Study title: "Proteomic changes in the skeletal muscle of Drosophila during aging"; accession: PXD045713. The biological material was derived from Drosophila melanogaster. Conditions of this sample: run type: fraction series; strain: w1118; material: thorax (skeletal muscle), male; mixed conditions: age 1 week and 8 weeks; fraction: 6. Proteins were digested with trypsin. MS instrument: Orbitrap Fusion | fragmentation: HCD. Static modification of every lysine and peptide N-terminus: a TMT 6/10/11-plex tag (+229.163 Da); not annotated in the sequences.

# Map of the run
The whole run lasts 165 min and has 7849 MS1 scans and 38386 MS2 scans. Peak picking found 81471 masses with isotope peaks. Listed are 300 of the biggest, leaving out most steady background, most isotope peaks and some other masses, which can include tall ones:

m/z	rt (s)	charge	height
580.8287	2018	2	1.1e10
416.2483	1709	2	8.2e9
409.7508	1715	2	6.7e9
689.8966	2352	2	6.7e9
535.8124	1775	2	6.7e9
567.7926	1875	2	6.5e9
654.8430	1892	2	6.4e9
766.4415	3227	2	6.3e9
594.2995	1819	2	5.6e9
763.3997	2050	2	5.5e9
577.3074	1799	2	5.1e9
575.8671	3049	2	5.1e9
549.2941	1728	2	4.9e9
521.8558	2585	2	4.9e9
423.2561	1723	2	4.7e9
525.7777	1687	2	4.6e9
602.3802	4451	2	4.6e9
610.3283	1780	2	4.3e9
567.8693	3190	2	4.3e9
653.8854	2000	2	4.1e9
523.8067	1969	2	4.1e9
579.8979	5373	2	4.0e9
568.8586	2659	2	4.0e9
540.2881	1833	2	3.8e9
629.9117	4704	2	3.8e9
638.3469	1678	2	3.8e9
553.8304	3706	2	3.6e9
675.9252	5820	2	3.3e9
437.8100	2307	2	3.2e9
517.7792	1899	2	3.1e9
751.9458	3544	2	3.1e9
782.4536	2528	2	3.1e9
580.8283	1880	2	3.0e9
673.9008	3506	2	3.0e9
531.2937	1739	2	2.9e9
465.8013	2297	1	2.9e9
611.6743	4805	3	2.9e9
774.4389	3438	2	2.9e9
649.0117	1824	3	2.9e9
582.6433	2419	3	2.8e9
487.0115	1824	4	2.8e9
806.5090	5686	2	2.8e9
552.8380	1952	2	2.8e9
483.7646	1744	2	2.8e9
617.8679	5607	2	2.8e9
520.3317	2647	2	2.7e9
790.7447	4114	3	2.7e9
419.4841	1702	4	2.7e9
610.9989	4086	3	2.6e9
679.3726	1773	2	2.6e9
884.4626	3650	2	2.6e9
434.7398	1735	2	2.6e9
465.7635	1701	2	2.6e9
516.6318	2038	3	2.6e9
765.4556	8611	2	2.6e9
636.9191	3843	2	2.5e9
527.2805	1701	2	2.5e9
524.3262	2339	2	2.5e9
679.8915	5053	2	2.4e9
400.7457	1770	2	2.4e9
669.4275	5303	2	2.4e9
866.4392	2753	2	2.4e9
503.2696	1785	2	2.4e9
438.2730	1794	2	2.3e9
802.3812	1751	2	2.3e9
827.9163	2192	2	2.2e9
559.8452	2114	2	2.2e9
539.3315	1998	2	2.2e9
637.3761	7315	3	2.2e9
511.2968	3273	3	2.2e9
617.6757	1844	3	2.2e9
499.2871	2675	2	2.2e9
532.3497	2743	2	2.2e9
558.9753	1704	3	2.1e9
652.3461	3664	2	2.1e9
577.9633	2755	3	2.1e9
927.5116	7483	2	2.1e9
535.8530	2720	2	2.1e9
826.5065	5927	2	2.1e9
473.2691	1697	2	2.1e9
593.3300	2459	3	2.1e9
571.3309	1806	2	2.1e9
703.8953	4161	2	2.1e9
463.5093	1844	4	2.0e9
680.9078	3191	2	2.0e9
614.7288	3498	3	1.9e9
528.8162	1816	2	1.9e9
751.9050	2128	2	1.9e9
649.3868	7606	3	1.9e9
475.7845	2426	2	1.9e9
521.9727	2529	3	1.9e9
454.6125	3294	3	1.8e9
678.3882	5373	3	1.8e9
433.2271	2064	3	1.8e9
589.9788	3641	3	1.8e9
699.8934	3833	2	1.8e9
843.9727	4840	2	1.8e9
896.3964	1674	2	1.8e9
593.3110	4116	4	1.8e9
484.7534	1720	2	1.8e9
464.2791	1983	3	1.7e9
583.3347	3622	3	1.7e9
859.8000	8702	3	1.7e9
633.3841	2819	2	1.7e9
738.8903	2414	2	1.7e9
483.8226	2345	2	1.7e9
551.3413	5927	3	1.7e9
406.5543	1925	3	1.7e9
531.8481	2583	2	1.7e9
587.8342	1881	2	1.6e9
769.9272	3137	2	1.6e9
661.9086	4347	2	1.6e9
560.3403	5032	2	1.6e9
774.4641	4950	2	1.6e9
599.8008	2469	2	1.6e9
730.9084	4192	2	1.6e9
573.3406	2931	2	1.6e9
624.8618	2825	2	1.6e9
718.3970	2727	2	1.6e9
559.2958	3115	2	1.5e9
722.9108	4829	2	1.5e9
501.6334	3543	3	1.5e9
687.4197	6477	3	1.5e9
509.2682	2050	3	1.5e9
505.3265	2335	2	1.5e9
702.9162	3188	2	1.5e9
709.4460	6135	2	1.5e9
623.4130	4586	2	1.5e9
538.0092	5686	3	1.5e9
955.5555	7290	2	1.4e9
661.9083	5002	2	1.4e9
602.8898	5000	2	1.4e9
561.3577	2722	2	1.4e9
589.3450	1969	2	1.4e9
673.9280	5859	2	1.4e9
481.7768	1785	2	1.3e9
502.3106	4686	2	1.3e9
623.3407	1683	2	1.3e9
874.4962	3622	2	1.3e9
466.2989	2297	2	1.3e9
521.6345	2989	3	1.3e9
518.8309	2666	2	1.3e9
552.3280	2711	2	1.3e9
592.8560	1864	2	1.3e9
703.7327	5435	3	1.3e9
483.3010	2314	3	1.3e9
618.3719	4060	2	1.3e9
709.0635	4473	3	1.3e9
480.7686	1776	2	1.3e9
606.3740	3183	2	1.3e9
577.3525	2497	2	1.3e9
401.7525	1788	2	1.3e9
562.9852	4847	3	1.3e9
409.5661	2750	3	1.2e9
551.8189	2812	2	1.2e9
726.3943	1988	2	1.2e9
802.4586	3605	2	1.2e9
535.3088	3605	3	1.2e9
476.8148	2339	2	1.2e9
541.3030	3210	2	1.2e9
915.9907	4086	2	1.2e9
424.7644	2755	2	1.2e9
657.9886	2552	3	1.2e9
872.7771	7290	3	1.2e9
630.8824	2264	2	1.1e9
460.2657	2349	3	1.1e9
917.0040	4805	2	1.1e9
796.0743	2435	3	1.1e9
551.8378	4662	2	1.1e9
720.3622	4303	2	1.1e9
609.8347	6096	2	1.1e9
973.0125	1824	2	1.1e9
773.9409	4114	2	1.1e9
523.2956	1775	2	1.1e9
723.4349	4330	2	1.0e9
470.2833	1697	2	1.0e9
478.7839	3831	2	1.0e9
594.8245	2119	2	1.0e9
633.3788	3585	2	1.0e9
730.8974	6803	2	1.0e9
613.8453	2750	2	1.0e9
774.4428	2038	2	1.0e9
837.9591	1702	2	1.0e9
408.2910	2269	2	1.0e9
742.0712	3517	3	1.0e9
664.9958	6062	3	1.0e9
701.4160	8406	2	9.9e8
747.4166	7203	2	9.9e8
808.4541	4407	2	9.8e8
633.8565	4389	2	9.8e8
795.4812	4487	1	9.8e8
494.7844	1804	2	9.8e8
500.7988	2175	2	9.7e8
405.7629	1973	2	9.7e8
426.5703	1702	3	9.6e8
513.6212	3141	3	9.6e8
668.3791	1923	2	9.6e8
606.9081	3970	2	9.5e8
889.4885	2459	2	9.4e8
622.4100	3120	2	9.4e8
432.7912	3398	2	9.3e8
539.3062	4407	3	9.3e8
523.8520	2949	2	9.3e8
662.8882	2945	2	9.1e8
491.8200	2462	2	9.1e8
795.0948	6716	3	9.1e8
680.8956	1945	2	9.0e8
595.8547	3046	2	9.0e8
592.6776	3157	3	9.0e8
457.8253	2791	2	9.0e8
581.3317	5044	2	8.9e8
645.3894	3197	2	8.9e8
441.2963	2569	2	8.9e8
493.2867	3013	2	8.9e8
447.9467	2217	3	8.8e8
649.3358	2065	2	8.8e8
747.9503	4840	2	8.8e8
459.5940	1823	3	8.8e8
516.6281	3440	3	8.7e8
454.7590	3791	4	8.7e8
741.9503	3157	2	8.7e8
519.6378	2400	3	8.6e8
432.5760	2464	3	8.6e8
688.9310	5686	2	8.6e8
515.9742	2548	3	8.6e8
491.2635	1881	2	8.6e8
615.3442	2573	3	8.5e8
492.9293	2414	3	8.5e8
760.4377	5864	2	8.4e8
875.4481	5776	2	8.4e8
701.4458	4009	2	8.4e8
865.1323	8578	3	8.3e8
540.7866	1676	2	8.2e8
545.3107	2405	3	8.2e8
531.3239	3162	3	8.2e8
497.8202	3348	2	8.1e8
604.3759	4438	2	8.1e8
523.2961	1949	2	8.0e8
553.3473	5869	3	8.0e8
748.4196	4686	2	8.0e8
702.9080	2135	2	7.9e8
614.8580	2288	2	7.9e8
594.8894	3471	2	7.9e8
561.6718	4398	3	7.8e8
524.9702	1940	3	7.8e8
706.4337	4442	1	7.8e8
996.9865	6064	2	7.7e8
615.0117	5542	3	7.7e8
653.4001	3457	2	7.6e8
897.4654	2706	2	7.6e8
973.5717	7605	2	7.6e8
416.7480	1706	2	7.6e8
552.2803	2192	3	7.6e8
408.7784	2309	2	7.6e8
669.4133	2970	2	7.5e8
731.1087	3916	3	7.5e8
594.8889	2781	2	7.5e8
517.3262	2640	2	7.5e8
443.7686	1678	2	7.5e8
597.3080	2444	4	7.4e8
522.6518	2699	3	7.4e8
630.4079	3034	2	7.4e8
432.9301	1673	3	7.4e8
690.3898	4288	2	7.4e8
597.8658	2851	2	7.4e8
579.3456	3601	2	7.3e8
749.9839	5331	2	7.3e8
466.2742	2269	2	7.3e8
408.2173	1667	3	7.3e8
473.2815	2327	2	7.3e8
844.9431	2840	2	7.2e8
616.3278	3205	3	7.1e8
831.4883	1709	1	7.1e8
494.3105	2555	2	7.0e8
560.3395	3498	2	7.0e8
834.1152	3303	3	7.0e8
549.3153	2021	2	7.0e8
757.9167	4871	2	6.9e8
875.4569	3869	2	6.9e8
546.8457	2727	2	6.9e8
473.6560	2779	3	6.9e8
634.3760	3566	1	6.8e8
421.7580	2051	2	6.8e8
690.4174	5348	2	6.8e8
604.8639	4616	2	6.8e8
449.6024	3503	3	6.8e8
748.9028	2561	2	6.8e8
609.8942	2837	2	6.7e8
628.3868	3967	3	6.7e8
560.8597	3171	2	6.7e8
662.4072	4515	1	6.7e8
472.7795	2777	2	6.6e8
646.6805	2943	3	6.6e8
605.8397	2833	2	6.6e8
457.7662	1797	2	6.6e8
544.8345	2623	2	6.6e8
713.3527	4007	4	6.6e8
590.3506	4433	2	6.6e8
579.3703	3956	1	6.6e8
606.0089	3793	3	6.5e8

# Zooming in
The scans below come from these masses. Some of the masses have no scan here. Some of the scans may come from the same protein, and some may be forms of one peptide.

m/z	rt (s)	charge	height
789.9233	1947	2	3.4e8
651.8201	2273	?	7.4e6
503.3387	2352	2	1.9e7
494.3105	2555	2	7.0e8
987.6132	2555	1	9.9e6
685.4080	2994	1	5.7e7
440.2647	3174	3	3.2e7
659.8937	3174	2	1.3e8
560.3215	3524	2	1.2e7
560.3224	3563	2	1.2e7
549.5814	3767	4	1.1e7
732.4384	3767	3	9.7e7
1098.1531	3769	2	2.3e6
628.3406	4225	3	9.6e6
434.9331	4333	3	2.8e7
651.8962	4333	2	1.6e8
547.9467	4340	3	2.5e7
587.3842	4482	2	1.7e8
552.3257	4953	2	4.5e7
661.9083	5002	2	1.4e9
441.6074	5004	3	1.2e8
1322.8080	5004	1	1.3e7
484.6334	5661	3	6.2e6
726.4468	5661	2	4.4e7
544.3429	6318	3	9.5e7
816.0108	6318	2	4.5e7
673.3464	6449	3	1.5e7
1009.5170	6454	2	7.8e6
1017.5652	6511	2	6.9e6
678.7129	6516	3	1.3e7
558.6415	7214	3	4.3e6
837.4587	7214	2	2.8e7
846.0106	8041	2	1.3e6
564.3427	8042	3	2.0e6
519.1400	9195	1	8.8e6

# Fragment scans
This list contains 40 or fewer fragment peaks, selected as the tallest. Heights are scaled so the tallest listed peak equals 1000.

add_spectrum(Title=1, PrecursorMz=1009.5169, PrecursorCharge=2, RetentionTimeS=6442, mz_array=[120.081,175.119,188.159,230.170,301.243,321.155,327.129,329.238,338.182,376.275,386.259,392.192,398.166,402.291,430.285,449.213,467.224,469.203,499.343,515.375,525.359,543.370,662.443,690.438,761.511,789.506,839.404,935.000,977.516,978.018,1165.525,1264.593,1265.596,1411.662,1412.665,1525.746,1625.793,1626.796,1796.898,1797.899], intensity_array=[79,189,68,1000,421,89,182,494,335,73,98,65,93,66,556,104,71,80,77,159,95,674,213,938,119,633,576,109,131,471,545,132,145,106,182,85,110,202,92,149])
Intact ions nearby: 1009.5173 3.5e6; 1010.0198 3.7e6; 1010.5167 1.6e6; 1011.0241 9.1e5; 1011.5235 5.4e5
Possible sequences:
#1 VTLFVPNDAAFM[Oxidation]EYR | 99%
Matched peaks: intact tag = 230.170, b4 = 690.438, b3 = 543.370, b5 = 789.506, y7-CH4SO = 839.404, b2 = 430.285, y10-CH4SO = 1165.525, b1 = 329.238, a1 = 301.243, y2 = 338.182, a4 = 662.443, y14-CH4SO isotope = 1626.796, y1 = 175.119, internal PND = 327.129, y12-CH4SO isotope = 1412.665, a3 = 515.375, y11-CH4SO isotope = 1265.596, y11-CH4SO = 1264.593, precursor-CH4SO(2+) = 977.516, a5 = 761.511, y14-CH4SO = 1625.793, y12-CH4SO = 1411.662, y3-H2O = 449.213, b3-H2O = 525.359, internal PNDA = 398.166, y2-NH3 = 321.155, internal PNDAA = 469.203, imm F = 120.081, y3 = 467.224, a2 = 402.291

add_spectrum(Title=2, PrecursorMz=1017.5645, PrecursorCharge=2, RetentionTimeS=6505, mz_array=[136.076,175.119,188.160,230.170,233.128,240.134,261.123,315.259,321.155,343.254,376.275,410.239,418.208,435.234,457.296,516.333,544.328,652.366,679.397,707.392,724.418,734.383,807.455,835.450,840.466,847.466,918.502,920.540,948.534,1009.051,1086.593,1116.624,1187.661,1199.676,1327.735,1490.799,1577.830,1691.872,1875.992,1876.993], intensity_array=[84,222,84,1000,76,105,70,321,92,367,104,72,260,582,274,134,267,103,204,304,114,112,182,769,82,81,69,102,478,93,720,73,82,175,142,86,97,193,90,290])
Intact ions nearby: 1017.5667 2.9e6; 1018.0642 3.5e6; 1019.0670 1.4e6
Possible sequences:
#1 INSYQLPAALGLEPYR | 99%
Matched peaks: intact tag = 230.170, b5 = 835.450, y10 = 1086.593, y3 = 435.234, b6 = 948.534, b1 = 343.254, a1 = 315.259, b4 = 707.392, b2 = 457.296, b3 = 544.328, y3-NH3 = 418.208, y1 = 175.119, a4 = 679.397, y15 = 1691.872, a5 = 807.455, y11 = 1199.676, y12 = 1327.735, a3 = 516.333, y6 = 734.383, internal PAA = 240.134, a6 = 920.540, y14 = 1577.830, precursor-NH3(2+) = 1009.051, y2-NH3 = 321.155, y13 = 1490.799, imm Y = 136.076, b9 = 1187.661, y7 = 847.466, internal PY-CO = 233.128, b8 = 1116.624, internal QLPA = 410.239, internal PY = 261.123, y8 = 918.502

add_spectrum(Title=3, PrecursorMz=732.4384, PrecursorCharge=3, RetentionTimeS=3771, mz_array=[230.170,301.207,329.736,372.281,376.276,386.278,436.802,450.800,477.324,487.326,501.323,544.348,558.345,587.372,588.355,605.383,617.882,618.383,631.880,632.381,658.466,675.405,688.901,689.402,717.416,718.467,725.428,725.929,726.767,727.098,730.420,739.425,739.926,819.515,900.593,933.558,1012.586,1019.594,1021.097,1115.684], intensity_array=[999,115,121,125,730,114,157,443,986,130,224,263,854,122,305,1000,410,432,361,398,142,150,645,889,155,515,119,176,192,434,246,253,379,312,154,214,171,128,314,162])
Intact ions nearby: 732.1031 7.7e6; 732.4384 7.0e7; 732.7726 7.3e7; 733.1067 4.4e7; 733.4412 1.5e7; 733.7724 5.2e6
Possible sequences:
#1 AKLETNFNTLQTK | 99%
Matched peaks: y3 = 605.383, intact tag = 230.170, y2 = 477.324, b8(2+) isotope = 689.402, b6(2+) = 558.345, y1 = 376.276, b8(2+) = 688.901, y4 = 718.467, b4(2+) = 450.800, precursor-NH3(3+) isotope = 727.098, b7(2+) isotope = 632.381, b9(2+) isotope = 739.926, b7(2+) = 631.880, y5 = 819.515, y3-NH3 = 588.355, b9(2+) = 739.425, b9-H2O(2+) = 730.420, b5(2+) = 501.323, y6 = 933.558, precursor-NH3(3+) = 726.767, b6 = 1115.684, b4 = 900.593, b2 = 658.466, y3-H2O = 587.372, b2(2+) = 329.736, b1 = 301.207, b3(2+) = 386.278

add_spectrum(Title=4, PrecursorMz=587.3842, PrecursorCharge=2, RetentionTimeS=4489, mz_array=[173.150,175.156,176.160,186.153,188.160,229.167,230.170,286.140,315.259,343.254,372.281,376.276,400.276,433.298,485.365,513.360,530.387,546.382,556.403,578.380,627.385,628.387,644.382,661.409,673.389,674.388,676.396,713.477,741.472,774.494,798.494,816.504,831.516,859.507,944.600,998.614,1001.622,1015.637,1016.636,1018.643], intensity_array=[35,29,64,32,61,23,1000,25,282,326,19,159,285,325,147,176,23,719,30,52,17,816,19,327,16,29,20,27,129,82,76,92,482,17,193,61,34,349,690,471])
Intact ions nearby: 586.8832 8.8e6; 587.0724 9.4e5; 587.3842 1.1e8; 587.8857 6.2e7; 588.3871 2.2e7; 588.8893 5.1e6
Possible sequences:
#1 LGIDLGK | 99%
Matched peaks: intact tag = 230.170, b4 = 628.387, y3 = 546.382, y6 = 831.516, y4 = 661.409, b1 = 343.254, y2 = 433.298, b2 = 400.276, a1 = 315.259, b3 = 513.360, y1 = 376.276, a3 = 485.365, b5 = 741.472, y5 = 774.494, b6 = 798.494, precursor-H2O(2+) = 578.380, a5 = 713.477, internal GID = 286.140, y4-NH3 = 644.382, a2 = 372.281

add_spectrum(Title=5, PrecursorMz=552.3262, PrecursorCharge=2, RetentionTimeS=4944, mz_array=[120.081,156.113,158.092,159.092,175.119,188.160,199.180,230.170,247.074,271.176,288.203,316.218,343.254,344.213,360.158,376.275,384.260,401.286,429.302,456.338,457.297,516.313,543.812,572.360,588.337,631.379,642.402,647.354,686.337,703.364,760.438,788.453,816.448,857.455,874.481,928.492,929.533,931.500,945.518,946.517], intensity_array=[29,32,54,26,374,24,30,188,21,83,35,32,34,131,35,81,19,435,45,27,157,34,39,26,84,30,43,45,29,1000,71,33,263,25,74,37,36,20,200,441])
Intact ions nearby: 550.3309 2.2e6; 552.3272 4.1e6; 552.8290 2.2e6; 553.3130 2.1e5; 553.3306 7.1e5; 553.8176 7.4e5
Possible sequences:
#1 NLMDIIR | 99%
Matched peaks: b4 = 703.364, y3 = 401.286, y1 = 175.119, b5 = 816.448, intact tag = 230.170, b2 = 457.297, b1 = 344.213, b3 = 588.337, y2-NH3 = 271.176, y6 = 760.438, y1-NH3 = 158.092, y5 = 647.354, a2 = 429.302, precursor-NH3(2+) = 543.812, b6 = 929.533, internal LMD = 360.158, y2 = 288.203, y4 = 516.313, a5 = 788.453, a1 = 316.218, b4-NH3 = 686.337, internal MD = 247.074, y3-NH3 = 384.260

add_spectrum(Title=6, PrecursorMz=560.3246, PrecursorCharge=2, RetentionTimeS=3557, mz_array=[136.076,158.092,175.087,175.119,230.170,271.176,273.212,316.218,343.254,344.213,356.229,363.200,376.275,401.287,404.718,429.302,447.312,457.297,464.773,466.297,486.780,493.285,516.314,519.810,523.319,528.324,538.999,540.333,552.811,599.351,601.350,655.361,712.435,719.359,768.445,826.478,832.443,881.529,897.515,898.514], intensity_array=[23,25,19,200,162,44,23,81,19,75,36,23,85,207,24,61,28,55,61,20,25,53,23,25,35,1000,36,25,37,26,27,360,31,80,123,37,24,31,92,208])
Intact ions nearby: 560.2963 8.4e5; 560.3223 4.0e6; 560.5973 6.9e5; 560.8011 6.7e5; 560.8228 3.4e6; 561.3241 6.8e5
Against scan 5, the neutral mass is about 16.00 Da heavier. The peaks in common include that scan's b1, b2, y1, y3 and y4. Shifted by that mass: scan 5's b4 to 719.359, b5 to 832.443.
Possible sequences:
#1 NLM[Oxidation]DIIR | 99%
Matched peaks: precursor-CH4SO(2+) = 528.324, b4-CH4SO = 655.361, y3 = 401.287, y1 = 175.119, intact tag = 230.170, b5-CH4SO = 768.445, a1 = 316.218, b4 = 719.359, b1 = 344.213, a2 = 429.302, b2 = 457.297, y2-NH3 = 271.176, b6-CH4SO = 881.529, y6-CH4SO = 712.435, y5-CH4SO = 599.351, y1-NH3 = 158.092, b3-CH4SO = 540.333, b5 = 832.443, y4 = 516.314

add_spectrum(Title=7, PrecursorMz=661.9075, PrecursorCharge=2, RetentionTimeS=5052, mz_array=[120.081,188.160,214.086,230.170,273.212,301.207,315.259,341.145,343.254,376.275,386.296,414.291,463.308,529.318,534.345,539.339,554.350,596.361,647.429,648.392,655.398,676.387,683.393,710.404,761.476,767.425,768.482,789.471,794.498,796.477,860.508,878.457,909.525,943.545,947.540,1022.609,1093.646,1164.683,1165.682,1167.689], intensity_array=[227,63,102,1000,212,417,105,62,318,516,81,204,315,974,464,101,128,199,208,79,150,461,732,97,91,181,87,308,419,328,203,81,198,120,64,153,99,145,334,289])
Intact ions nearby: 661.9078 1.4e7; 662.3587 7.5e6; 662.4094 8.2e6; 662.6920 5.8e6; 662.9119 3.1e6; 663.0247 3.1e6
Possible sequences:
#1 ALDFIASK | 99%
Matched peaks: intact tag = 230.170, b3 = 529.318, y1 = 376.275, y3 = 534.345, b4 = 676.387, y5 = 794.498, b1 = 301.207, y2 = 463.308, b5 = 789.471, imm F = 120.081, a1 = 273.212, y4 = 647.429, b2 = 414.291, b6 = 860.508, y6 = 909.525, y7 = 1022.609, a5 = 761.476, a2 = 386.296, a4 = 648.392, b7 = 947.540

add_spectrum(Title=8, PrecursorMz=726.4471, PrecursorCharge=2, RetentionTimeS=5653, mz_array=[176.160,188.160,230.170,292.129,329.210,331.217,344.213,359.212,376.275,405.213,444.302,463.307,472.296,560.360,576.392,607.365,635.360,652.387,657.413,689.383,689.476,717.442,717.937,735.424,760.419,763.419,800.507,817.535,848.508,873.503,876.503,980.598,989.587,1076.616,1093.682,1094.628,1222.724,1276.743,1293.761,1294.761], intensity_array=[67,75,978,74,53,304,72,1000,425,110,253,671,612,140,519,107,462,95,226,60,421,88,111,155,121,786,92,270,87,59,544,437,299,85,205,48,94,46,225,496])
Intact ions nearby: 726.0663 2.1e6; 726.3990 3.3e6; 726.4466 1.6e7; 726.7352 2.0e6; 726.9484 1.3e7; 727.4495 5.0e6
Possible sequences:
#1 EIYQLLSK | 99%
Matched peaks: b1 = 359.212, intact tag = 230.170, b4 = 763.419, y2 = 463.307, b2 = 472.296, b5 = 876.503, y3 = 576.392, b3 = 635.360, y6 = 980.598, y1 = 376.275, y4 = 689.476, a1 = 331.217, b6 = 989.587, y5 = 817.535, a2 = 444.302, y7 = 1093.682, a4 = 735.424, precursor-NH3(2+) = 717.937, internal IYQ = 405.213, a3 = 607.365, y5-NH3 = 800.507, precursor-H2O(2+) = 717.442, a5 = 848.508, b7 = 1076.616, internal YQ = 292.129

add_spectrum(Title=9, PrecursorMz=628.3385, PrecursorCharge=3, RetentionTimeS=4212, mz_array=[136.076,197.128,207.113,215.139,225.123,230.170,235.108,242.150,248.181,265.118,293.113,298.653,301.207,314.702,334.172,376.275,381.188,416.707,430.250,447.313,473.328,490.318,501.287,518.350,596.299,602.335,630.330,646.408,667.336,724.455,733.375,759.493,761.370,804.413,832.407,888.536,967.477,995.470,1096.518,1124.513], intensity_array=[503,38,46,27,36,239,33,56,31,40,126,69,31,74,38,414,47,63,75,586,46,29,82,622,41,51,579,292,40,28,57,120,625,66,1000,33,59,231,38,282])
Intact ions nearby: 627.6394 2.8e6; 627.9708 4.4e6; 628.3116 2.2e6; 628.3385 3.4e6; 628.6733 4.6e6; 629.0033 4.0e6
Possible sequences:
#1 AEAEMAYELQAAK | 99%
Matched peaks: b6 = 832.407, b5 = 761.370, y3 = 518.350, y2 = 447.313, b4 = 630.330, imm Y = 136.076, y1 = 376.275, y4 = 646.408, b8 = 1124.513, intact tag = 230.170, b7 = 995.470, internal YE = 293.113, y5 = 759.493, b3 = 501.287, b2 = 430.250, a6 = 804.413, a7 = 967.477, a5 = 733.375, internal LQ = 242.150, a4 = 602.335, internal AY-CO = 207.113, internal YE-CO = 265.118, a8 = 1096.518, internal AY = 235.108, y6 = 888.536, b1 = 301.207

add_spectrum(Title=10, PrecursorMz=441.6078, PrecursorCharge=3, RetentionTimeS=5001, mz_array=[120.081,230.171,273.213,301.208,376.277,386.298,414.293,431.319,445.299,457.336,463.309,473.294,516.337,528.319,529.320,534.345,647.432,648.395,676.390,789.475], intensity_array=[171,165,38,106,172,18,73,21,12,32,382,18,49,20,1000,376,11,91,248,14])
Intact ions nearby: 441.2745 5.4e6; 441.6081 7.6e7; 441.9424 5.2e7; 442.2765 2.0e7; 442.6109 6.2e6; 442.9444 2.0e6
The same neutral mass as scan 7, in a different charge state. Recurring here: scan 7's b2, b3, b4, b5, y1, y2, y3 and y4.
Possible sequences:
#1 ALDFIASK | 99%
Matched peaks: b3 = 529.320, y2 = 463.309, y3 = 534.345, b4 = 676.390, y1 = 376.277, imm F = 120.081, intact tag = 230.171, b1 = 301.208, a4 = 648.395, b2 = 414.293, y3-H2O = 516.337, a1 = 273.213, a2 = 386.298, b5 = 789.475, y2-H2O = 445.299, y4 = 647.432

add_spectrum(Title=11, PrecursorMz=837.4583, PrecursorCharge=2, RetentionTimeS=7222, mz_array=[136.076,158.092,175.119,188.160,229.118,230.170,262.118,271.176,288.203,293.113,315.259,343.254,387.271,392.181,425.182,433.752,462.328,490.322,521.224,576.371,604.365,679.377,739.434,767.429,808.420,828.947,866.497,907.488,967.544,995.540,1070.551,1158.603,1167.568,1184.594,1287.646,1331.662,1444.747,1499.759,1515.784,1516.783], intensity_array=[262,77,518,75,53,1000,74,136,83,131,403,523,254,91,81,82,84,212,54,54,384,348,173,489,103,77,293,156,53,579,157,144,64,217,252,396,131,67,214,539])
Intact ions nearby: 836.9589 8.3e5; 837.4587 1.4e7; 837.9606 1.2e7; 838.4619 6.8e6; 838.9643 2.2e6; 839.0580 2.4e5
Possible sequences:
#1 LFNYVEYEVLR | 99%
Matched peaks: intact tag = 230.170, b6 = 995.540, b1 = 343.254, y1 = 175.119, b4 = 767.429, a1 = 315.259, y10 = 1331.662, b3 = 604.365, y5 = 679.377, b5 = 866.497, imm Y = 136.076, y3 = 387.271, b8 = 1287.646, y9 = 1184.594, b2 = 490.322, a4 = 739.434, y8 = 1070.551, y7 = 907.488, b7 = 1158.603, y2-NH3 = 271.176, internal EY = 293.113, y6 = 808.420, internal YVE = 392.181, a2 = 462.328, y2 = 288.203, internal FNY = 425.182, precursor-NH3(2+) = 828.947, y1-NH3 = 158.092, internal FN = 262.118, y9-NH3 = 1167.568, internal VEYE = 521.224, a3 = 576.371, internal VE = 229.118, a6 = 967.544

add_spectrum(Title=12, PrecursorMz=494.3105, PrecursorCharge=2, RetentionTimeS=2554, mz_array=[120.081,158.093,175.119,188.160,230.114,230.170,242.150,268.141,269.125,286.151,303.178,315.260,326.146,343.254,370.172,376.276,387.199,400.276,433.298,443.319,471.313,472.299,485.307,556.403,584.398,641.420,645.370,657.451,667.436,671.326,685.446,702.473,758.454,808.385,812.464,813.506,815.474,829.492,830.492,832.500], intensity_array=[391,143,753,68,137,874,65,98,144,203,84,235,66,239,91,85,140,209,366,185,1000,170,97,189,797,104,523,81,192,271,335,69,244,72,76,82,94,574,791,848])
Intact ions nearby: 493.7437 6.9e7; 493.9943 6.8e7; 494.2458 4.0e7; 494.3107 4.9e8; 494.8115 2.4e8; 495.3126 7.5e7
Possible sequences:
#1 LGALTQR | 99%
Matched peaks: b3 = 471.313, intact tag = 230.170, b4 = 584.398, y1 = 175.119, y6 = 645.370, b5 = 685.446, b1 = 343.254, a1 = 315.260, b2 = 400.276, y2-NH3 = 286.151, b5-H2O = 667.436, a4 = 556.403, a3 = 443.319, y1-NH3 = 158.093, y3-NH3 = 387.199, internal TQ = 230.114, precursor-H2O(2+) = 485.307, y2 = 303.178, b6 = 813.506, a5 = 657.451, internal GAL = 242.150

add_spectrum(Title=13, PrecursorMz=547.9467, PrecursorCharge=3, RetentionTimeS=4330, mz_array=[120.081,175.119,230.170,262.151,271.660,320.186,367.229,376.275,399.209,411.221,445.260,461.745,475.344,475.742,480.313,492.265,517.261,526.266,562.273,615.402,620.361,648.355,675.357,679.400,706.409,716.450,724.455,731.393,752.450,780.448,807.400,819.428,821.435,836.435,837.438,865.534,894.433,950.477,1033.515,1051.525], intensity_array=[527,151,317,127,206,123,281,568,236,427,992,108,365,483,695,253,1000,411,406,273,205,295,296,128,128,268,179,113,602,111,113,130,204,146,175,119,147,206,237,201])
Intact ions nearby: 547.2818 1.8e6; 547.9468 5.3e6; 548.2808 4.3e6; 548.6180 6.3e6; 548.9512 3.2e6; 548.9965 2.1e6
Possible sequences:
#1 FDGVTSMLYHSR | 99%
Matched peaks: imm F = 120.081, y4 = 562.273, intact tag = 230.170, y5 = 675.357, b4 = 648.355, b2 = 492.265, y3 = 399.209, a4 = 620.361, y1 = 175.119, b6 = 836.435, y2 = 262.151, b5-H2O = 731.393

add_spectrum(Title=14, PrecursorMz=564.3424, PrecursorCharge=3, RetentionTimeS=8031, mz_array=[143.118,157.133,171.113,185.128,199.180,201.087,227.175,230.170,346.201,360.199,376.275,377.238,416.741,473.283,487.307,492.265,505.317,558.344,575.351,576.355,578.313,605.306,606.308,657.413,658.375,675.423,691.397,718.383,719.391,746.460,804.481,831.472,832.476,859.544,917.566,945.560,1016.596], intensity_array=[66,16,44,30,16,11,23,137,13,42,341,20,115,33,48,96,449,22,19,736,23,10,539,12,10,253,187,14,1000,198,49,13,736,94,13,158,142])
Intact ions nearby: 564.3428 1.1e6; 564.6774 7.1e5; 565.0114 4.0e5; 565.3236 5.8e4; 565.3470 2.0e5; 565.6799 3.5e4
Possible sequences:
#1 FDNILLAVAEK | 99%
Matched peaks: b4 = 719.391, y3 = 576.355, b5 = 832.476, b3 = 606.308, y2 = 505.317, y1 = 376.275, y4 = 675.423, y5 = 746.460, a4 = 691.397, b6 = 945.560, b7 = 1016.596, intact tag = 230.170, b2 = 492.265, y6 = 859.544, internal AV-CO = 143.118, a5 = 804.481, y2-H2O = 487.307, internal AV = 171.113, internal LA = 185.128, internal IL = 227.175, a3 = 578.313, precursor-H2O(3+) = 558.344, b1 = 377.238, internal LA-CO = 157.133, internal IL-CO = 199.180, a6 = 917.566, y4-H2O = 657.413, internal AE = 201.087

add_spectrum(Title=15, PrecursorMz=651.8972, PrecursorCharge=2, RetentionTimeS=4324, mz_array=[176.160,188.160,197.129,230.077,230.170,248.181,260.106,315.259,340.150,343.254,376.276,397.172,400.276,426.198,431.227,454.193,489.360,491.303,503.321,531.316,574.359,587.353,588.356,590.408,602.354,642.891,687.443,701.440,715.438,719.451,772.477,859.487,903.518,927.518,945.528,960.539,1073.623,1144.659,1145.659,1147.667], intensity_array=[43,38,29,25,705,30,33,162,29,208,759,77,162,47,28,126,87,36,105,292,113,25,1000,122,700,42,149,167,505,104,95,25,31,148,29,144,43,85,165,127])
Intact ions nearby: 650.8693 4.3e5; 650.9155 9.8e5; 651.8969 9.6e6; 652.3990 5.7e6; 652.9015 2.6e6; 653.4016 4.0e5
Possible sequences:
#1 LGMAIPDK | 99%
Matched peaks: y3 = 588.356, y1 = 376.276, intact tag = 230.170, b4 = 602.354, b5 = 715.438, b3 = 531.316, b1 = 343.254, y4 = 701.440, b2 = 400.276, a1 = 315.259, a5 = 687.443, b7 = 927.518, y7 = 960.539, a4 = 574.359, a3 = 503.321, y5 = 772.477, precursor-H2O(2+) = 642.891, y2 = 491.303, internal GMA = 260.106, y6 = 903.518

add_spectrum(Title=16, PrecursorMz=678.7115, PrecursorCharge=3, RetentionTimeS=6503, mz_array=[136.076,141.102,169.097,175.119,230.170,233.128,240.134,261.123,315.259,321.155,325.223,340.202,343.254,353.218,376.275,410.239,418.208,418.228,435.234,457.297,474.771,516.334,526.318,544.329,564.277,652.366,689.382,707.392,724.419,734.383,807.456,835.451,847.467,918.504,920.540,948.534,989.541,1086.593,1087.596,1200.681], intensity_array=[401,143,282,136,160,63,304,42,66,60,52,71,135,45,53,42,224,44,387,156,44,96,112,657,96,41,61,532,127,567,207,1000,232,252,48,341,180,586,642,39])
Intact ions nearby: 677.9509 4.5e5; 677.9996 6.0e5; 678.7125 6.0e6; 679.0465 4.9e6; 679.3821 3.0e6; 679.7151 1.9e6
The same neutral mass as scan 2, at another charge and at about the same time. Recurring here: that scan's b5, b6, y1, y3, y6, y7, y8 and y10.
Possible sequences:
#1 INSYQLPAALGLEPYR | 99%
Matched peaks: b5 = 835.451, b3 = 544.329, y10 isotope = 1087.596, y10 = 1086.593, y6 = 734.383, b4 = 707.392, imm Y = 136.076, y3 = 435.234, b6 = 948.534, internal PAA = 240.134, internal PA = 169.097, y8 = 918.504, y7 = 847.467, y3-NH3 = 418.208, a5 = 807.456, y9 = 989.541, intact tag = 230.170, b2 = 457.297, internal PA-CO = 141.102, y1 = 175.119, b1 = 343.254, b3-H2O = 526.318, y4 = 564.277, a3 = 516.334, a1 = 315.259, internal PY-CO = 233.128, b4-H2O = 689.382, y2-NH3 = 321.155, a6 = 920.540, internal LPAA = 353.218, internal PY = 261.123, internal QLPA = 410.239

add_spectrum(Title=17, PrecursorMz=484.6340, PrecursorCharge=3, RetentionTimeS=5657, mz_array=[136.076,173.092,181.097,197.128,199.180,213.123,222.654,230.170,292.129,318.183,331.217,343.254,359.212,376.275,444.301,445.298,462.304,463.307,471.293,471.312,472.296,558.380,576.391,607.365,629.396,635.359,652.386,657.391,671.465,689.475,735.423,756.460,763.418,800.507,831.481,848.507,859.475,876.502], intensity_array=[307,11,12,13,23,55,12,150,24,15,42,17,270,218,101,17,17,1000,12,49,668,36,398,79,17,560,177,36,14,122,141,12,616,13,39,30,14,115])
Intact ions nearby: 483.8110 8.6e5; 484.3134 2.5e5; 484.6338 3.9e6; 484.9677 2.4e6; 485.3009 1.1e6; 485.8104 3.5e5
Same neutral mass as scan 8, in a different charge state and at about the same time. Shared peaks include that scan's b2, b3, b4, b5, y1, y2, y3 and y4.
Possible sequences:
#1 EIYQLLSK | 99%
Matched peaks: y2 = 463.307, b2 = 472.296, b4 = 763.418, b3 = 635.359, y3 = 576.391, imm Y = 136.076, b1 = 359.212, y1 = 376.275, intact tag = 230.170, a4 = 735.423, y4 = 689.475, b5 = 876.502, a2 = 444.301, a3 = 607.365, a1 = 331.217, y3-H2O = 558.380, a5 = 848.507, internal YQ = 292.129, y2-H2O = 445.298, y4-H2O = 671.465, b5-NH3 = 859.475, y5-NH3 = 800.507

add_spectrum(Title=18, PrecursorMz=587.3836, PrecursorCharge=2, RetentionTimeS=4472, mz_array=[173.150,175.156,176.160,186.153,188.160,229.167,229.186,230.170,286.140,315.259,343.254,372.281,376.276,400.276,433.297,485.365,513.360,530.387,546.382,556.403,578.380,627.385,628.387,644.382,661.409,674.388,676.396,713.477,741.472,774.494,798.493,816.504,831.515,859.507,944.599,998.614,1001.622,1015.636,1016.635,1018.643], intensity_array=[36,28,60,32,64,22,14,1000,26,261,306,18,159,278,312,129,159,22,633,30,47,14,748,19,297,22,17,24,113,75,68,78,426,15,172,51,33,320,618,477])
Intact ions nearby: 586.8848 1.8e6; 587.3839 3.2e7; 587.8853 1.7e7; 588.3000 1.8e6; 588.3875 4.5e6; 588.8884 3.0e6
The same precursor as scan 4 and at about the same time. Shared peaks include scan 4's b5, b6, y1, y2, y3, y4, y5 and y6.
Possible sequences:
#1 LGIDLGK | 99%
Matched peaks: intact tag = 230.170, b4 = 628.387, y3 = 546.382, y6 = 831.515, y2 = 433.297, b1 = 343.254, y4 = 661.409, b2 = 400.276, a1 = 315.259, y1 = 376.276, b3 = 513.360, a3 = 485.365, b5 = 741.472, y5 = 774.494, b6 = 798.493, precursor-H2O(2+) = 578.380, internal GID = 286.140, a5 = 713.477, y4-NH3 = 644.382, a2 = 372.281

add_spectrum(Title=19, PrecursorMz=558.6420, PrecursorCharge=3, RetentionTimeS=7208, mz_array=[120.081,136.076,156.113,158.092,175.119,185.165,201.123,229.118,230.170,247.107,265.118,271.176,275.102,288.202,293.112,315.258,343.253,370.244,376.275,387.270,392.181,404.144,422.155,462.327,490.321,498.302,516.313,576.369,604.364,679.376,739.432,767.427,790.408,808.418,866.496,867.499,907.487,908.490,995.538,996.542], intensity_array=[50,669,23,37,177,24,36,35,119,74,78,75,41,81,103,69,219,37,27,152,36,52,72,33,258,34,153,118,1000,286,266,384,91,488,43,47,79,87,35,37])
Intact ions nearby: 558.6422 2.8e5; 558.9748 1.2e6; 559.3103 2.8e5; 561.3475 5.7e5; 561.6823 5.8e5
The same neutral mass as scan 11, at another charge and at about the same time. Shared peaks include scan 11's b5, b6, y1, y2, y3, y5, y6 and y7.
Possible sequences:
#1 LFNYVEYEVLR | 99%
Matched peaks: b3 = 604.364, imm Y = 136.076, y6 = 808.418, b4 = 767.427, y5 = 679.376, a4 = 739.432, b2 = 490.321, b1 = 343.253, y1 = 175.119, y4 = 516.313, y3 = 387.270, intact tag = 230.170, a3 = 576.369, internal EY = 293.112, y6-H2O = 790.408, y7 isotope = 908.490, y2 = 288.202, y7 = 907.487, internal EY-CO = 265.118, y2-NH3 = 271.176, internal EYE = 422.155, a1 = 315.258, internal EYE-H2O = 404.144, imm F = 120.081, b5 isotope = 867.499, b5 = 866.496, internal EY-H2O = 275.102, b6 isotope = 996.542, y1-NH3 = 158.092, y3-NH3 = 370.244, internal VE-CO = 201.123, internal YVE = 392.181, b6 = 995.538, internal VE = 229.118, y4-H2O = 498.302, a2 = 462.327

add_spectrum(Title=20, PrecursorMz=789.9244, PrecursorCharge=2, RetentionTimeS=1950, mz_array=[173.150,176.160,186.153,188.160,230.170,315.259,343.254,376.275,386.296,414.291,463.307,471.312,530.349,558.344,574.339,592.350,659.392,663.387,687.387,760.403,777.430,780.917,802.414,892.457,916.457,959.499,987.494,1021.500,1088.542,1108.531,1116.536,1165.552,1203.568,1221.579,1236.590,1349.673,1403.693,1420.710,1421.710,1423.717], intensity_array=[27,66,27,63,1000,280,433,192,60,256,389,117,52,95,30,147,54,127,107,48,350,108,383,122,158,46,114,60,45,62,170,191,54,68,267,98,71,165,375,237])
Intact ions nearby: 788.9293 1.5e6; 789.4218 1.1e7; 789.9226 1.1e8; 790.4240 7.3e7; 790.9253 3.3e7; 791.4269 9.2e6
Possible sequences:
#1 LAGSEDNAESK | 99%
Matched peaks: intact tag = 230.170, b1 = 343.254, y2 = 463.307, b6 = 802.414, y5 = 777.430, a1 = 315.259, y10 = 1236.590, b2 = 414.291, y1 = 376.275, y9 = 1165.552, b9 = 1116.536, b7 = 916.457, y3 = 592.350, y4 = 663.387, y6 = 892.457, b3 = 471.312, b8 = 987.494, precursor-H2O(2+) = 780.917, b5 = 687.387, b4 = 558.344, y8 = 1108.531, y7 = 1021.500, a2 = 386.296, a5 = 659.392, b10 = 1203.568, a4 = 530.349, y5-NH3 = 760.403, a8 = 959.499, a9 = 1088.542, y3-H2O = 574.339

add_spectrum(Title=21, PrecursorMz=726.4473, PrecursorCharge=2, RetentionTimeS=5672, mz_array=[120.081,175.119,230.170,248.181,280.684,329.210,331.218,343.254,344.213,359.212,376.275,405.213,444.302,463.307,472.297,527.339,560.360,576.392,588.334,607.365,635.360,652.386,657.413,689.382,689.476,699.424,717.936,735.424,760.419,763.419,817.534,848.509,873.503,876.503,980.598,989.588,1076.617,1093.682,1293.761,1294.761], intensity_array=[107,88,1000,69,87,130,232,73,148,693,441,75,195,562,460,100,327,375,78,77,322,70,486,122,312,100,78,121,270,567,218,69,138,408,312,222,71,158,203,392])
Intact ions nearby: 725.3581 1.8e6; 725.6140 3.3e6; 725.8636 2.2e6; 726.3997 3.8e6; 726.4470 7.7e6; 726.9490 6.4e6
The same neutral mass as scan 17, in a different charge state and at about the same time. Recurring here: scan 17's b2, b3, b4, b5, y1, y2, y3 and y4.
Possible sequences:
#1 EIYQLLSK | 99%
Matched peaks: intact tag = 230.170, b1 = 359.212, b4 = 763.419, y2 = 463.307, b2 = 472.297, y1 = 376.275, b5 = 876.503, y3 = 576.392, b3 = 635.360, y6 = 980.598, y4 = 689.476, a1 = 331.218, b6 = 989.588, y5 = 817.534, a2 = 444.302, y7 = 1093.682, a4 = 735.424, precursor-NH3(2+) = 717.936, a3 = 607.365, internal IYQ = 405.213, b7 = 1076.617, a5 = 848.509

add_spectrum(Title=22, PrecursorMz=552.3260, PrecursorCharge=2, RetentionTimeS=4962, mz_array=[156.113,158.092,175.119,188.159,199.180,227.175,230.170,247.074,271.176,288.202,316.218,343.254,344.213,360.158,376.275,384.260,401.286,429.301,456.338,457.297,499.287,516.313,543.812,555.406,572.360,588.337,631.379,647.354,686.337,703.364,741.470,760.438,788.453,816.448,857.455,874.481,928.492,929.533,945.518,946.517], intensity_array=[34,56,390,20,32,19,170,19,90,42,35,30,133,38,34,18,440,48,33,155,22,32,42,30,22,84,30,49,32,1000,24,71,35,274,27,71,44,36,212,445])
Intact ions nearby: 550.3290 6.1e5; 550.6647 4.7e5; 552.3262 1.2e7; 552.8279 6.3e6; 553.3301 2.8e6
Same precursor as scan 5 and at about the same time. Shared peaks include that scan's b5, b6, y1, y2, y3, y4, y5 and y6.
Possible sequences:
#1 NLMDIIR | 99%
Matched peaks: b4 = 703.364, y3 = 401.286, y1 = 175.119, b5 = 816.448, intact tag = 230.170, b2 = 457.297, b1 = 344.213, y2-NH3 = 271.176, b3 = 588.337, y6 = 760.438, y1-NH3 = 158.092, y5 = 647.354, a2 = 429.301, y2 = 288.202, precursor-NH3(2+) = 543.812, internal LMD = 360.158, b6 = 929.533, a5 = 788.453, a1 = 316.218, y4 = 516.313, internal II-CO = 199.180, b4-NH3 = 686.337, y4-NH3 = 499.287, internal II = 227.175, internal MD = 247.074, y3-NH3 = 384.260

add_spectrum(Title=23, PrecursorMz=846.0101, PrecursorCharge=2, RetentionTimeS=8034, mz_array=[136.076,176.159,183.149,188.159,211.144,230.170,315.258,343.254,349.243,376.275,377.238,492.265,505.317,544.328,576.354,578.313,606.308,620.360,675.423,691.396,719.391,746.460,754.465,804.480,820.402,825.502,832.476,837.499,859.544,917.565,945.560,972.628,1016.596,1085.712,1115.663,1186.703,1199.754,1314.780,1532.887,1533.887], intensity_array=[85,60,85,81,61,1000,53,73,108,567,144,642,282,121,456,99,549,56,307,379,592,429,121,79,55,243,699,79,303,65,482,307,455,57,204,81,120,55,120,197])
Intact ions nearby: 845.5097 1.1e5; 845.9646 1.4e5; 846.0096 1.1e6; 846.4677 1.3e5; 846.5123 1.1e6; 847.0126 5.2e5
The same neutral mass as scan 14, at another charge and at about the same time. Shared peaks include scan 14's b6, b7, y1, y2, y3, y4, y5 and y6.
Possible sequences:
#1 FDNILLAVAEK | 99%
Matched peaks: intact tag = 230.170, b5 = 832.476, b2 = 492.265, b4 = 719.391, y1 = 376.275, b3 = 606.308, b6 = 945.560, y3 = 576.354, b7 = 1016.596, y5 = 746.460, a4 = 691.396, y4 = 675.423, y7 = 972.628, y6 = 859.544, y2 = 505.317, b8 = 1115.663, b1 = 377.238, y9 = 1199.754, a1 = 349.243, a3 = 578.313, b9 = 1186.703, a5 = 804.480, precursor-NH3(2+) = 837.499, a6 = 917.565, y8 = 1085.712, y10 = 1314.780

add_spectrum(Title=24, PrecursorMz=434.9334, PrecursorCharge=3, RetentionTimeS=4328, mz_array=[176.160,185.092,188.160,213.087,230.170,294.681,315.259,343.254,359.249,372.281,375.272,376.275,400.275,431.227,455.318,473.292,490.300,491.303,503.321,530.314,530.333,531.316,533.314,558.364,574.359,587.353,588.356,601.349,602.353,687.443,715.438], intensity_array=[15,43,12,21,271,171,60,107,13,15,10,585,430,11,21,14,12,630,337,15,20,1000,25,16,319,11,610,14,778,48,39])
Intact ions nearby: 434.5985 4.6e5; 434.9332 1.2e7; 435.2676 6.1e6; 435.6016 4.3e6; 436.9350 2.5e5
Same neutral mass as scan 15, in a different charge state and at about the same time. Recurring here: that scan's b1, b2, b3, b4, b5, y1, y2 and y3.
Possible sequences:
#1 LGMAIPDK | 99%
Matched peaks: b3 = 531.316, b4 = 602.353, y2 = 491.303, y3 = 588.356, y1 = 376.275, b2 = 400.275, a3 = 503.321, a4 = 574.359, intact tag = 230.170, y3(2+) = 294.681, b1 = 343.254, a1 = 315.259, a5 = 687.443, internal PD-CO = 185.092, b5 = 715.438, internal PD = 213.087, a2 = 372.281, y2-H2O = 473.292, y1-NH3 = 359.249

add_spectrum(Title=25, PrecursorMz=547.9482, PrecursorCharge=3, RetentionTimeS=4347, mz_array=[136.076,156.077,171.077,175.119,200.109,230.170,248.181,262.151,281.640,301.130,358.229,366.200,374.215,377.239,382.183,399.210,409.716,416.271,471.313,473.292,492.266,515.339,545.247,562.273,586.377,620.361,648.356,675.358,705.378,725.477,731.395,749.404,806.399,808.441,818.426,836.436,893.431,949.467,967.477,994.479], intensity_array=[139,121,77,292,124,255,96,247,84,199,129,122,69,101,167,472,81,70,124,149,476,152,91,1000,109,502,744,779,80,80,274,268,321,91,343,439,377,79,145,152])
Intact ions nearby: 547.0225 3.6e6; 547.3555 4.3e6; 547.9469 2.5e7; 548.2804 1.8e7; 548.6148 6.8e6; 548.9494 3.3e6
The same precursor as scan 13 and at about the same time. Recurring here: scan 13's b2, b4, b6, y1, y2, y3, y4 and y5.
Possible sequences:
#1 FDGVTSMLYHSR | 99%
Matched peaks: y4 = 562.273, y5 = 675.358, b4 = 648.356, a4 = 620.361, b2 = 492.266, y3 = 399.210, b6 = 836.436, y7 = 893.431, b6-H2O = 818.426, y6 = 806.399, y1 = 175.119, b5-H2O = 731.395, b5 = 749.404, intact tag = 230.170, y2 = 262.151, internal YH = 301.130, y3-NH3 = 382.183, y8 = 994.479, b7 = 967.477, imm Y = 136.076, y3(2+) = 200.109, b1 = 377.239, y4-NH3 = 545.247, a6 = 808.441, y4(2+) = 281.640, b7-H2O = 949.467

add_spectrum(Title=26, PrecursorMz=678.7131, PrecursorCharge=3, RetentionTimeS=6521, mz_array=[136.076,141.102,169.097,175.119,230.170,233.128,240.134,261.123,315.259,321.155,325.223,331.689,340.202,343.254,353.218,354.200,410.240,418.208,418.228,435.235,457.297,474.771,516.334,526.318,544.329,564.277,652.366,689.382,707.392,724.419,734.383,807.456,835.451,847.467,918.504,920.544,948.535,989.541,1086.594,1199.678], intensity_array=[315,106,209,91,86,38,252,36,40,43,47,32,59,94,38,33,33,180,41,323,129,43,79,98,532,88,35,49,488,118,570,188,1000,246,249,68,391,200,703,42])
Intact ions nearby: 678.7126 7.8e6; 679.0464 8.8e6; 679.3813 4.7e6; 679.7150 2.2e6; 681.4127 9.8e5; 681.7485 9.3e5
Same neutral mass as scan 2, at another charge and at about the same time. Shared peaks include scan 2's b6, y1, y3, y6, y7, y8, y10 and y11.
Possible sequences:
#1 INSYQLPAALGLEPYR | 99%
Matched peaks: b5 = 835.451, y10 = 1086.594, y6 = 734.383, b3 = 544.329, b4 = 707.392, b6 = 948.535, y3 = 435.235, imm Y = 136.076, internal PAA = 240.134, y8 = 918.504, y7 = 847.467, internal PA = 169.097, y9 = 989.541, a5 = 807.456, y3-NH3 = 418.208, b2 = 457.297, internal PA-CO = 141.102, b3-H2O = 526.318, b1 = 343.254, y1 = 175.119, y4 = 564.277, intact tag = 230.170, a3 = 516.334, a6 = 920.544, b4-H2O = 689.382, y2-NH3 = 321.155, y11 = 1199.678, a1 = 315.259, internal PY-CO = 233.128, internal LPAA = 353.218, internal PY = 261.123, internal QLPA = 410.240

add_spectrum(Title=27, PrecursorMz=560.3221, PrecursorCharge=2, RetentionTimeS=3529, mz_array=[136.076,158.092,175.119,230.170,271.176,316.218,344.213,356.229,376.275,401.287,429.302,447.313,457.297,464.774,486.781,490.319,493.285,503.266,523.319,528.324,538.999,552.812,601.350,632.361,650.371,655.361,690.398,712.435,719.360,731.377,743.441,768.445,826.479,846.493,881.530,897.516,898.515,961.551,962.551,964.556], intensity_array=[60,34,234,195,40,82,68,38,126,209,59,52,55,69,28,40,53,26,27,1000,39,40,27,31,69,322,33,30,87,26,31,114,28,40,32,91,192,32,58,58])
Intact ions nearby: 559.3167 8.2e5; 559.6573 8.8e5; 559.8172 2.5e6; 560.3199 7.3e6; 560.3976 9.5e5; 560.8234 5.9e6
Same precursor as scan 6 and at about the same time. Recurring here: that scan's b1, b2, b4, y1 and y3.
Possible sequences:
#1 NLM[Oxidation]DIIR | 95%
Matched peaks: precursor-CH4SO(2+) = 528.324, b4-CH4SO = 655.361, y1 = 175.119, y3 = 401.287, intact tag = 230.170, b5-CH4SO = 768.445, b4 = 719.360, a1 = 316.218, b1 = 344.213, a2 = 429.302, b2 = 457.297, y2-NH3 = 271.176, y1-NH3 = 158.092, b6-CH4SO = 881.530, y6-CH4SO = 712.435

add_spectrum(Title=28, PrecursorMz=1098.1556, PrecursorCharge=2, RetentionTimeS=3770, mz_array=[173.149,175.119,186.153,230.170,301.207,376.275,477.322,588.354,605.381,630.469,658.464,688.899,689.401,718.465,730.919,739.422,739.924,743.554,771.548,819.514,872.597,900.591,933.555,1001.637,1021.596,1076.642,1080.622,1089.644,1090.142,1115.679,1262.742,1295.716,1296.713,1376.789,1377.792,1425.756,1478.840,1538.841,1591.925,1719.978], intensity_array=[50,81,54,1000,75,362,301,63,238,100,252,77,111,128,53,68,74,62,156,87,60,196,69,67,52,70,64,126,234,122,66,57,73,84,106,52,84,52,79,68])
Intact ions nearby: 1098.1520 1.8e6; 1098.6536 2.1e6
The same neutral mass as scan 3, in a different charge state and at about the same time. The peaks in common include that scan's b8(2+), b9(2+), y1, y2, y3, y4, y5 and y6.
Possible sequences:
#1 AKLETNFNTLQTK | 99%
Matched peaks: intact tag = 230.170, y1 = 376.275, y2 = 477.322, b2 = 658.464, y3 = 605.381, precursor-NH3(2+) isotope = 1090.142, b4 = 900.591, b3 = 771.548, y4 = 718.465, precursor-NH3(2+) = 1089.644, b6 = 1115.679, b8(2+) isotope = 689.401, b8 isotope = 1377.792, a2 = 630.469, y5 = 819.514, b8 = 1376.789, b8(2+) = 688.899, b1 = 301.207, b9(2+) isotope = 739.924, y9 isotope = 1296.713, y6 = 933.555, b9(2+) = 739.422, b5 = 1001.637, b7 = 1262.742, y7 = 1080.622, y3-NH3 = 588.354, a3 = 743.554, a4 = 872.597, y9 = 1295.716

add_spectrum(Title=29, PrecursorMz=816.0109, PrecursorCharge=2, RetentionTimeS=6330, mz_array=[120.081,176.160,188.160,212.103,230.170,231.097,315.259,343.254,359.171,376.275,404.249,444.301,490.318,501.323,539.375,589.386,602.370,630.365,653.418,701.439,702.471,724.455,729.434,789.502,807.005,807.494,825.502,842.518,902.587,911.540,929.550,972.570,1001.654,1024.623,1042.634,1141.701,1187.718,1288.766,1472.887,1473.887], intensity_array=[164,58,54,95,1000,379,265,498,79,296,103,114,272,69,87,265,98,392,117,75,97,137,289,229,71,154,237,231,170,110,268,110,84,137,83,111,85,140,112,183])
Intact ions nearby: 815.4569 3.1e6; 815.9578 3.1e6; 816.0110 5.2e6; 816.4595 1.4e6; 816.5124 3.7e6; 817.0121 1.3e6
Possible sequences:
#1 LTGEVLSIVNK | 99%
Matched peaks: intact tag = 230.170, b1 = 343.254, b4 = 630.365, y1 = 376.275, b5 = 729.434, y2 = 490.318, b7 = 929.550, a1 = 315.259, y3 = 589.386, b6 = 842.518, y5 = 789.502, y6 = 902.587, precursor-NH3(2+) = 807.494, y10 = 1288.766, b8-H2O = 1024.623, b2 = 444.301, b9 = 1141.701, b7-H2O = 911.540, a4 = 602.370, y4 = 702.471, y9 = 1187.718, y7 = 1001.654, b8 = 1042.634, a5 = 701.439, precursor-H2O(2+) = 807.005, b3 = 501.323

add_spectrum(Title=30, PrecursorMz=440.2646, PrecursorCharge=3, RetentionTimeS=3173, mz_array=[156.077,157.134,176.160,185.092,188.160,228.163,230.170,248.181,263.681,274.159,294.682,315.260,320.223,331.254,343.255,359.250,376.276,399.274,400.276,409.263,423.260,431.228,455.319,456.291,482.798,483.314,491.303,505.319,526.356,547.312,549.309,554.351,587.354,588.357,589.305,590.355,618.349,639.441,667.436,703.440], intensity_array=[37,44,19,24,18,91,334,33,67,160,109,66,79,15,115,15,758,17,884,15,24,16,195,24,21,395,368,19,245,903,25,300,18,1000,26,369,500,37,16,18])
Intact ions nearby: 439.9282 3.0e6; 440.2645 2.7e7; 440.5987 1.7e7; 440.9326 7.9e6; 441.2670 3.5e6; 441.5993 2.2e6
Compared with scan 15, this peptide measures about 15.99 Da heavier. The peaks in common include that scan's b1, b2, y1, y2 and y3. Moved by the same mass: scan 15's b3 to 547.312, b4 to 618.349.
Possible sequences:
#1 LGM[Oxidation]AIPDK | 99%
Matched peaks: y3 = 588.357, b3 = 547.312, b2 = 400.276, y1 = 376.276, b4 = 618.349, b3-CH4SO = 483.314, a4 = 590.355, y2 = 491.303, intact tag = 230.170, b4-CH4SO = 554.351, b1 = 343.255, y3(2+) = 294.682, a1 = 315.260, b5-CH4SO = 667.436, y1-NH3 = 359.250

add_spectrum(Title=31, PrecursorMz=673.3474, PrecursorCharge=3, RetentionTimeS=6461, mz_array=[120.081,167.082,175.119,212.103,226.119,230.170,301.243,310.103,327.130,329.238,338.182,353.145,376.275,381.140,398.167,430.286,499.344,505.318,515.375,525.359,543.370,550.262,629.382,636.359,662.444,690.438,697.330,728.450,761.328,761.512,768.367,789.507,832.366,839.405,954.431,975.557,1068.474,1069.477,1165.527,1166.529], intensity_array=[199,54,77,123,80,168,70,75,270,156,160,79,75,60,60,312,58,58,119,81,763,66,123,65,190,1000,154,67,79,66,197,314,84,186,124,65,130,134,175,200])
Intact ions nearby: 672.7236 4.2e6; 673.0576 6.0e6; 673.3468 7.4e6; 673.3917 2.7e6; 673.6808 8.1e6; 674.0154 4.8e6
Same neutral mass as scan 1, in a different charge state and at about the same time. Recurring here: scan 1's b1, b2, b3, b4, b5, y1 and y2.
Possible sequences:
#1 VTLFVPNDAAFM[Oxidation]EYR | 99%
Matched peaks: b4 = 690.438, b3 = 543.370, b5 = 789.507, b2 = 430.286, internal PND = 327.130, y10-CH4SO isotope = 1166.529, imm F = 120.081, y6-CH4SO = 768.367, a4 = 662.444, y7-CH4SO = 839.405, y10-CH4SO = 1165.527, intact tag = 230.170, y2 = 338.182, b1 = 329.238, y5-CH4SO = 697.330, y9-CH4SO isotope = 1069.477, y9-CH4SO = 1068.474, y8-CH4SO = 954.431, internal PN = 212.103, a3 = 515.375, y6 = 832.366, b3-H2O = 525.359, y5 = 761.328, y1 = 175.119, a1 = 301.243, a5 = 761.512, y4-CH4SO = 550.262, internal PNDA = 398.167

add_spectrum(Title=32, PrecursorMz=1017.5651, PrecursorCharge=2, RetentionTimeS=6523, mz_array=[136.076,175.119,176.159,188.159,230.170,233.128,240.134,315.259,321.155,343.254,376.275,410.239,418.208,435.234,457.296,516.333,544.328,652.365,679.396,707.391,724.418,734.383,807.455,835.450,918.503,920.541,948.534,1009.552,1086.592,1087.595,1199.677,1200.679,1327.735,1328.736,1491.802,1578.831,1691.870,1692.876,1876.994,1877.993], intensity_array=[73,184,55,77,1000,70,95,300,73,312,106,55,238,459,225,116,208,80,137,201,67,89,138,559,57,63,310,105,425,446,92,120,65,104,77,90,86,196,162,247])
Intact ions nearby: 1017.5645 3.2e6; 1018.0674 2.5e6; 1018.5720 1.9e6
Same precursor as scan 2 and at about the same time. Shared peaks include that scan's y1, y3, y6, y8, y10, y11, y12 and y15.
Possible sequences:
#1 INSYQLPAALGLEPYR | 99%
Matched peaks: intact tag = 230.170, b5 = 835.450, y3 = 435.234, y10 isotope = 1087.595, y10 = 1086.592, b1 = 343.254, b6 = 948.534, a1 = 315.259, y3-NH3 = 418.208, b2 = 457.296, b3 = 544.328, b4 = 707.391, y1 = 175.119, a5 = 807.455, a4 = 679.396, y11 isotope = 1200.679, a3 = 516.333, y12 isotope = 1328.736, internal PAA = 240.134, y11 = 1199.677, y6 = 734.383, y15 = 1691.870, y2-NH3 = 321.155, imm Y = 136.076, y12 = 1327.735, a6 = 920.541, y8 = 918.503, internal QLPA = 410.239

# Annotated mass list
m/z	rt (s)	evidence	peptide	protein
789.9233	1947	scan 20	LAGSEDNAESK	Prps
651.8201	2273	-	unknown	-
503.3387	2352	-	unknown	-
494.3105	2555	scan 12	LGALTQR	Actn
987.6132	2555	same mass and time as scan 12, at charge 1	LGALTQR	Actn
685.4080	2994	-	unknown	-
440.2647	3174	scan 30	LGM[Oxidation]AIPDK	AGBE-RA
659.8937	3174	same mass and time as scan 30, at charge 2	LGM[Oxidation]AIPDK	AGBE-RA
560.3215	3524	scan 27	NLM[Oxidation]DIIR	mfas-RK
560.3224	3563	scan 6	NLM[Oxidation]DIIR	mfas-RK
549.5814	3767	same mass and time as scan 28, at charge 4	AKLETNFNTLQTK	Actn
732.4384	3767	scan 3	AKLETNFNTLQTK	Actn
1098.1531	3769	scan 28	AKLETNFNTLQTK	Actn
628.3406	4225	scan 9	AEAEMAYELQAAK	Flo1
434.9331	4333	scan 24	LGMAIPDK	AGBE-RA
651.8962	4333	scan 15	LGMAIPDK	AGBE-RA
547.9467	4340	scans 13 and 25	FDGVTSMLYHSR	AGBE-RA
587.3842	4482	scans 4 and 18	LGIDLGK	Prps
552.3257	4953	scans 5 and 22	NLMDIIR	mfas-RK
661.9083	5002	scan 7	ALDFIASK	Actn
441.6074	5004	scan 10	ALDFIASK	Actn
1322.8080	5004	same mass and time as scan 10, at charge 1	ALDFIASK	Actn
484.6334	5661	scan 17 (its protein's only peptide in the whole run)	EIYQLLSK	Spn42Dd (rests on one peptide)
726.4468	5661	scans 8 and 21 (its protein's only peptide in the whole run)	EIYQLLSK	Spn42Dd (rests on one peptide)
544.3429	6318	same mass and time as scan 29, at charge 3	LTGEVLSIVNK	Flo1
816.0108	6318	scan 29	LTGEVLSIVNK	Flo1
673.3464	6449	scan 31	VTLFVPNDAAFM[Oxidation]EYR	mfas-RK
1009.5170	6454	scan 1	VTLFVPNDAAFM[Oxidation]EYR	mfas-RK
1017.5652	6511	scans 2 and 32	INSYQLPAALGLEPYR	mfas-RK
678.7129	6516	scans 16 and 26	INSYQLPAALGLEPYR	mfas-RK
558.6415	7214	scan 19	LFNYVEYEVLR	AGBE-RA
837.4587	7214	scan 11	LFNYVEYEVLR	AGBE-RA
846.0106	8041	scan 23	FDNILLAVAEK	nudC
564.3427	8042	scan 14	FDNILLAVAEK	nudC
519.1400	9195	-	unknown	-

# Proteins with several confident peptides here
- Scans 1, 2, 5, 6, 16, 22, 26, 27, 31 and 32: 3 peptides of AT15809p (mfas-RK, E8NH73). These scans cover residues 349-363, 416-431 and 464-470 of its 916 residues.
- Scans 3, 7, 10, 12 and 28: 3 peptides of Alpha-actinin, sarcomeric (Actn, P18091). These scans cover residues 99-106, 364-376 and 518-524 of its 924 residues.
- Scans 4, 18 and 20: 2 peptides of ribose-phosphate diphosphokinase (Prps, Q9VT33). These scans cover residues 70-76 and 150-160 of its 388 residues.
- Scans 9 and 29: 2 peptides of Flotillin-1 (Flo1, O61491). These scans cover residues 235-247 and 396-406 of its 426 residues.
- Scans 11, 13, 15, 19, 24, 25 and 30: 3 peptides of 1,4-alpha-glucan branching enzyme (AGBE-RA, U3NIM6). These scans cover residues 350-360, 380-391 and 459-466 of its 724 residues.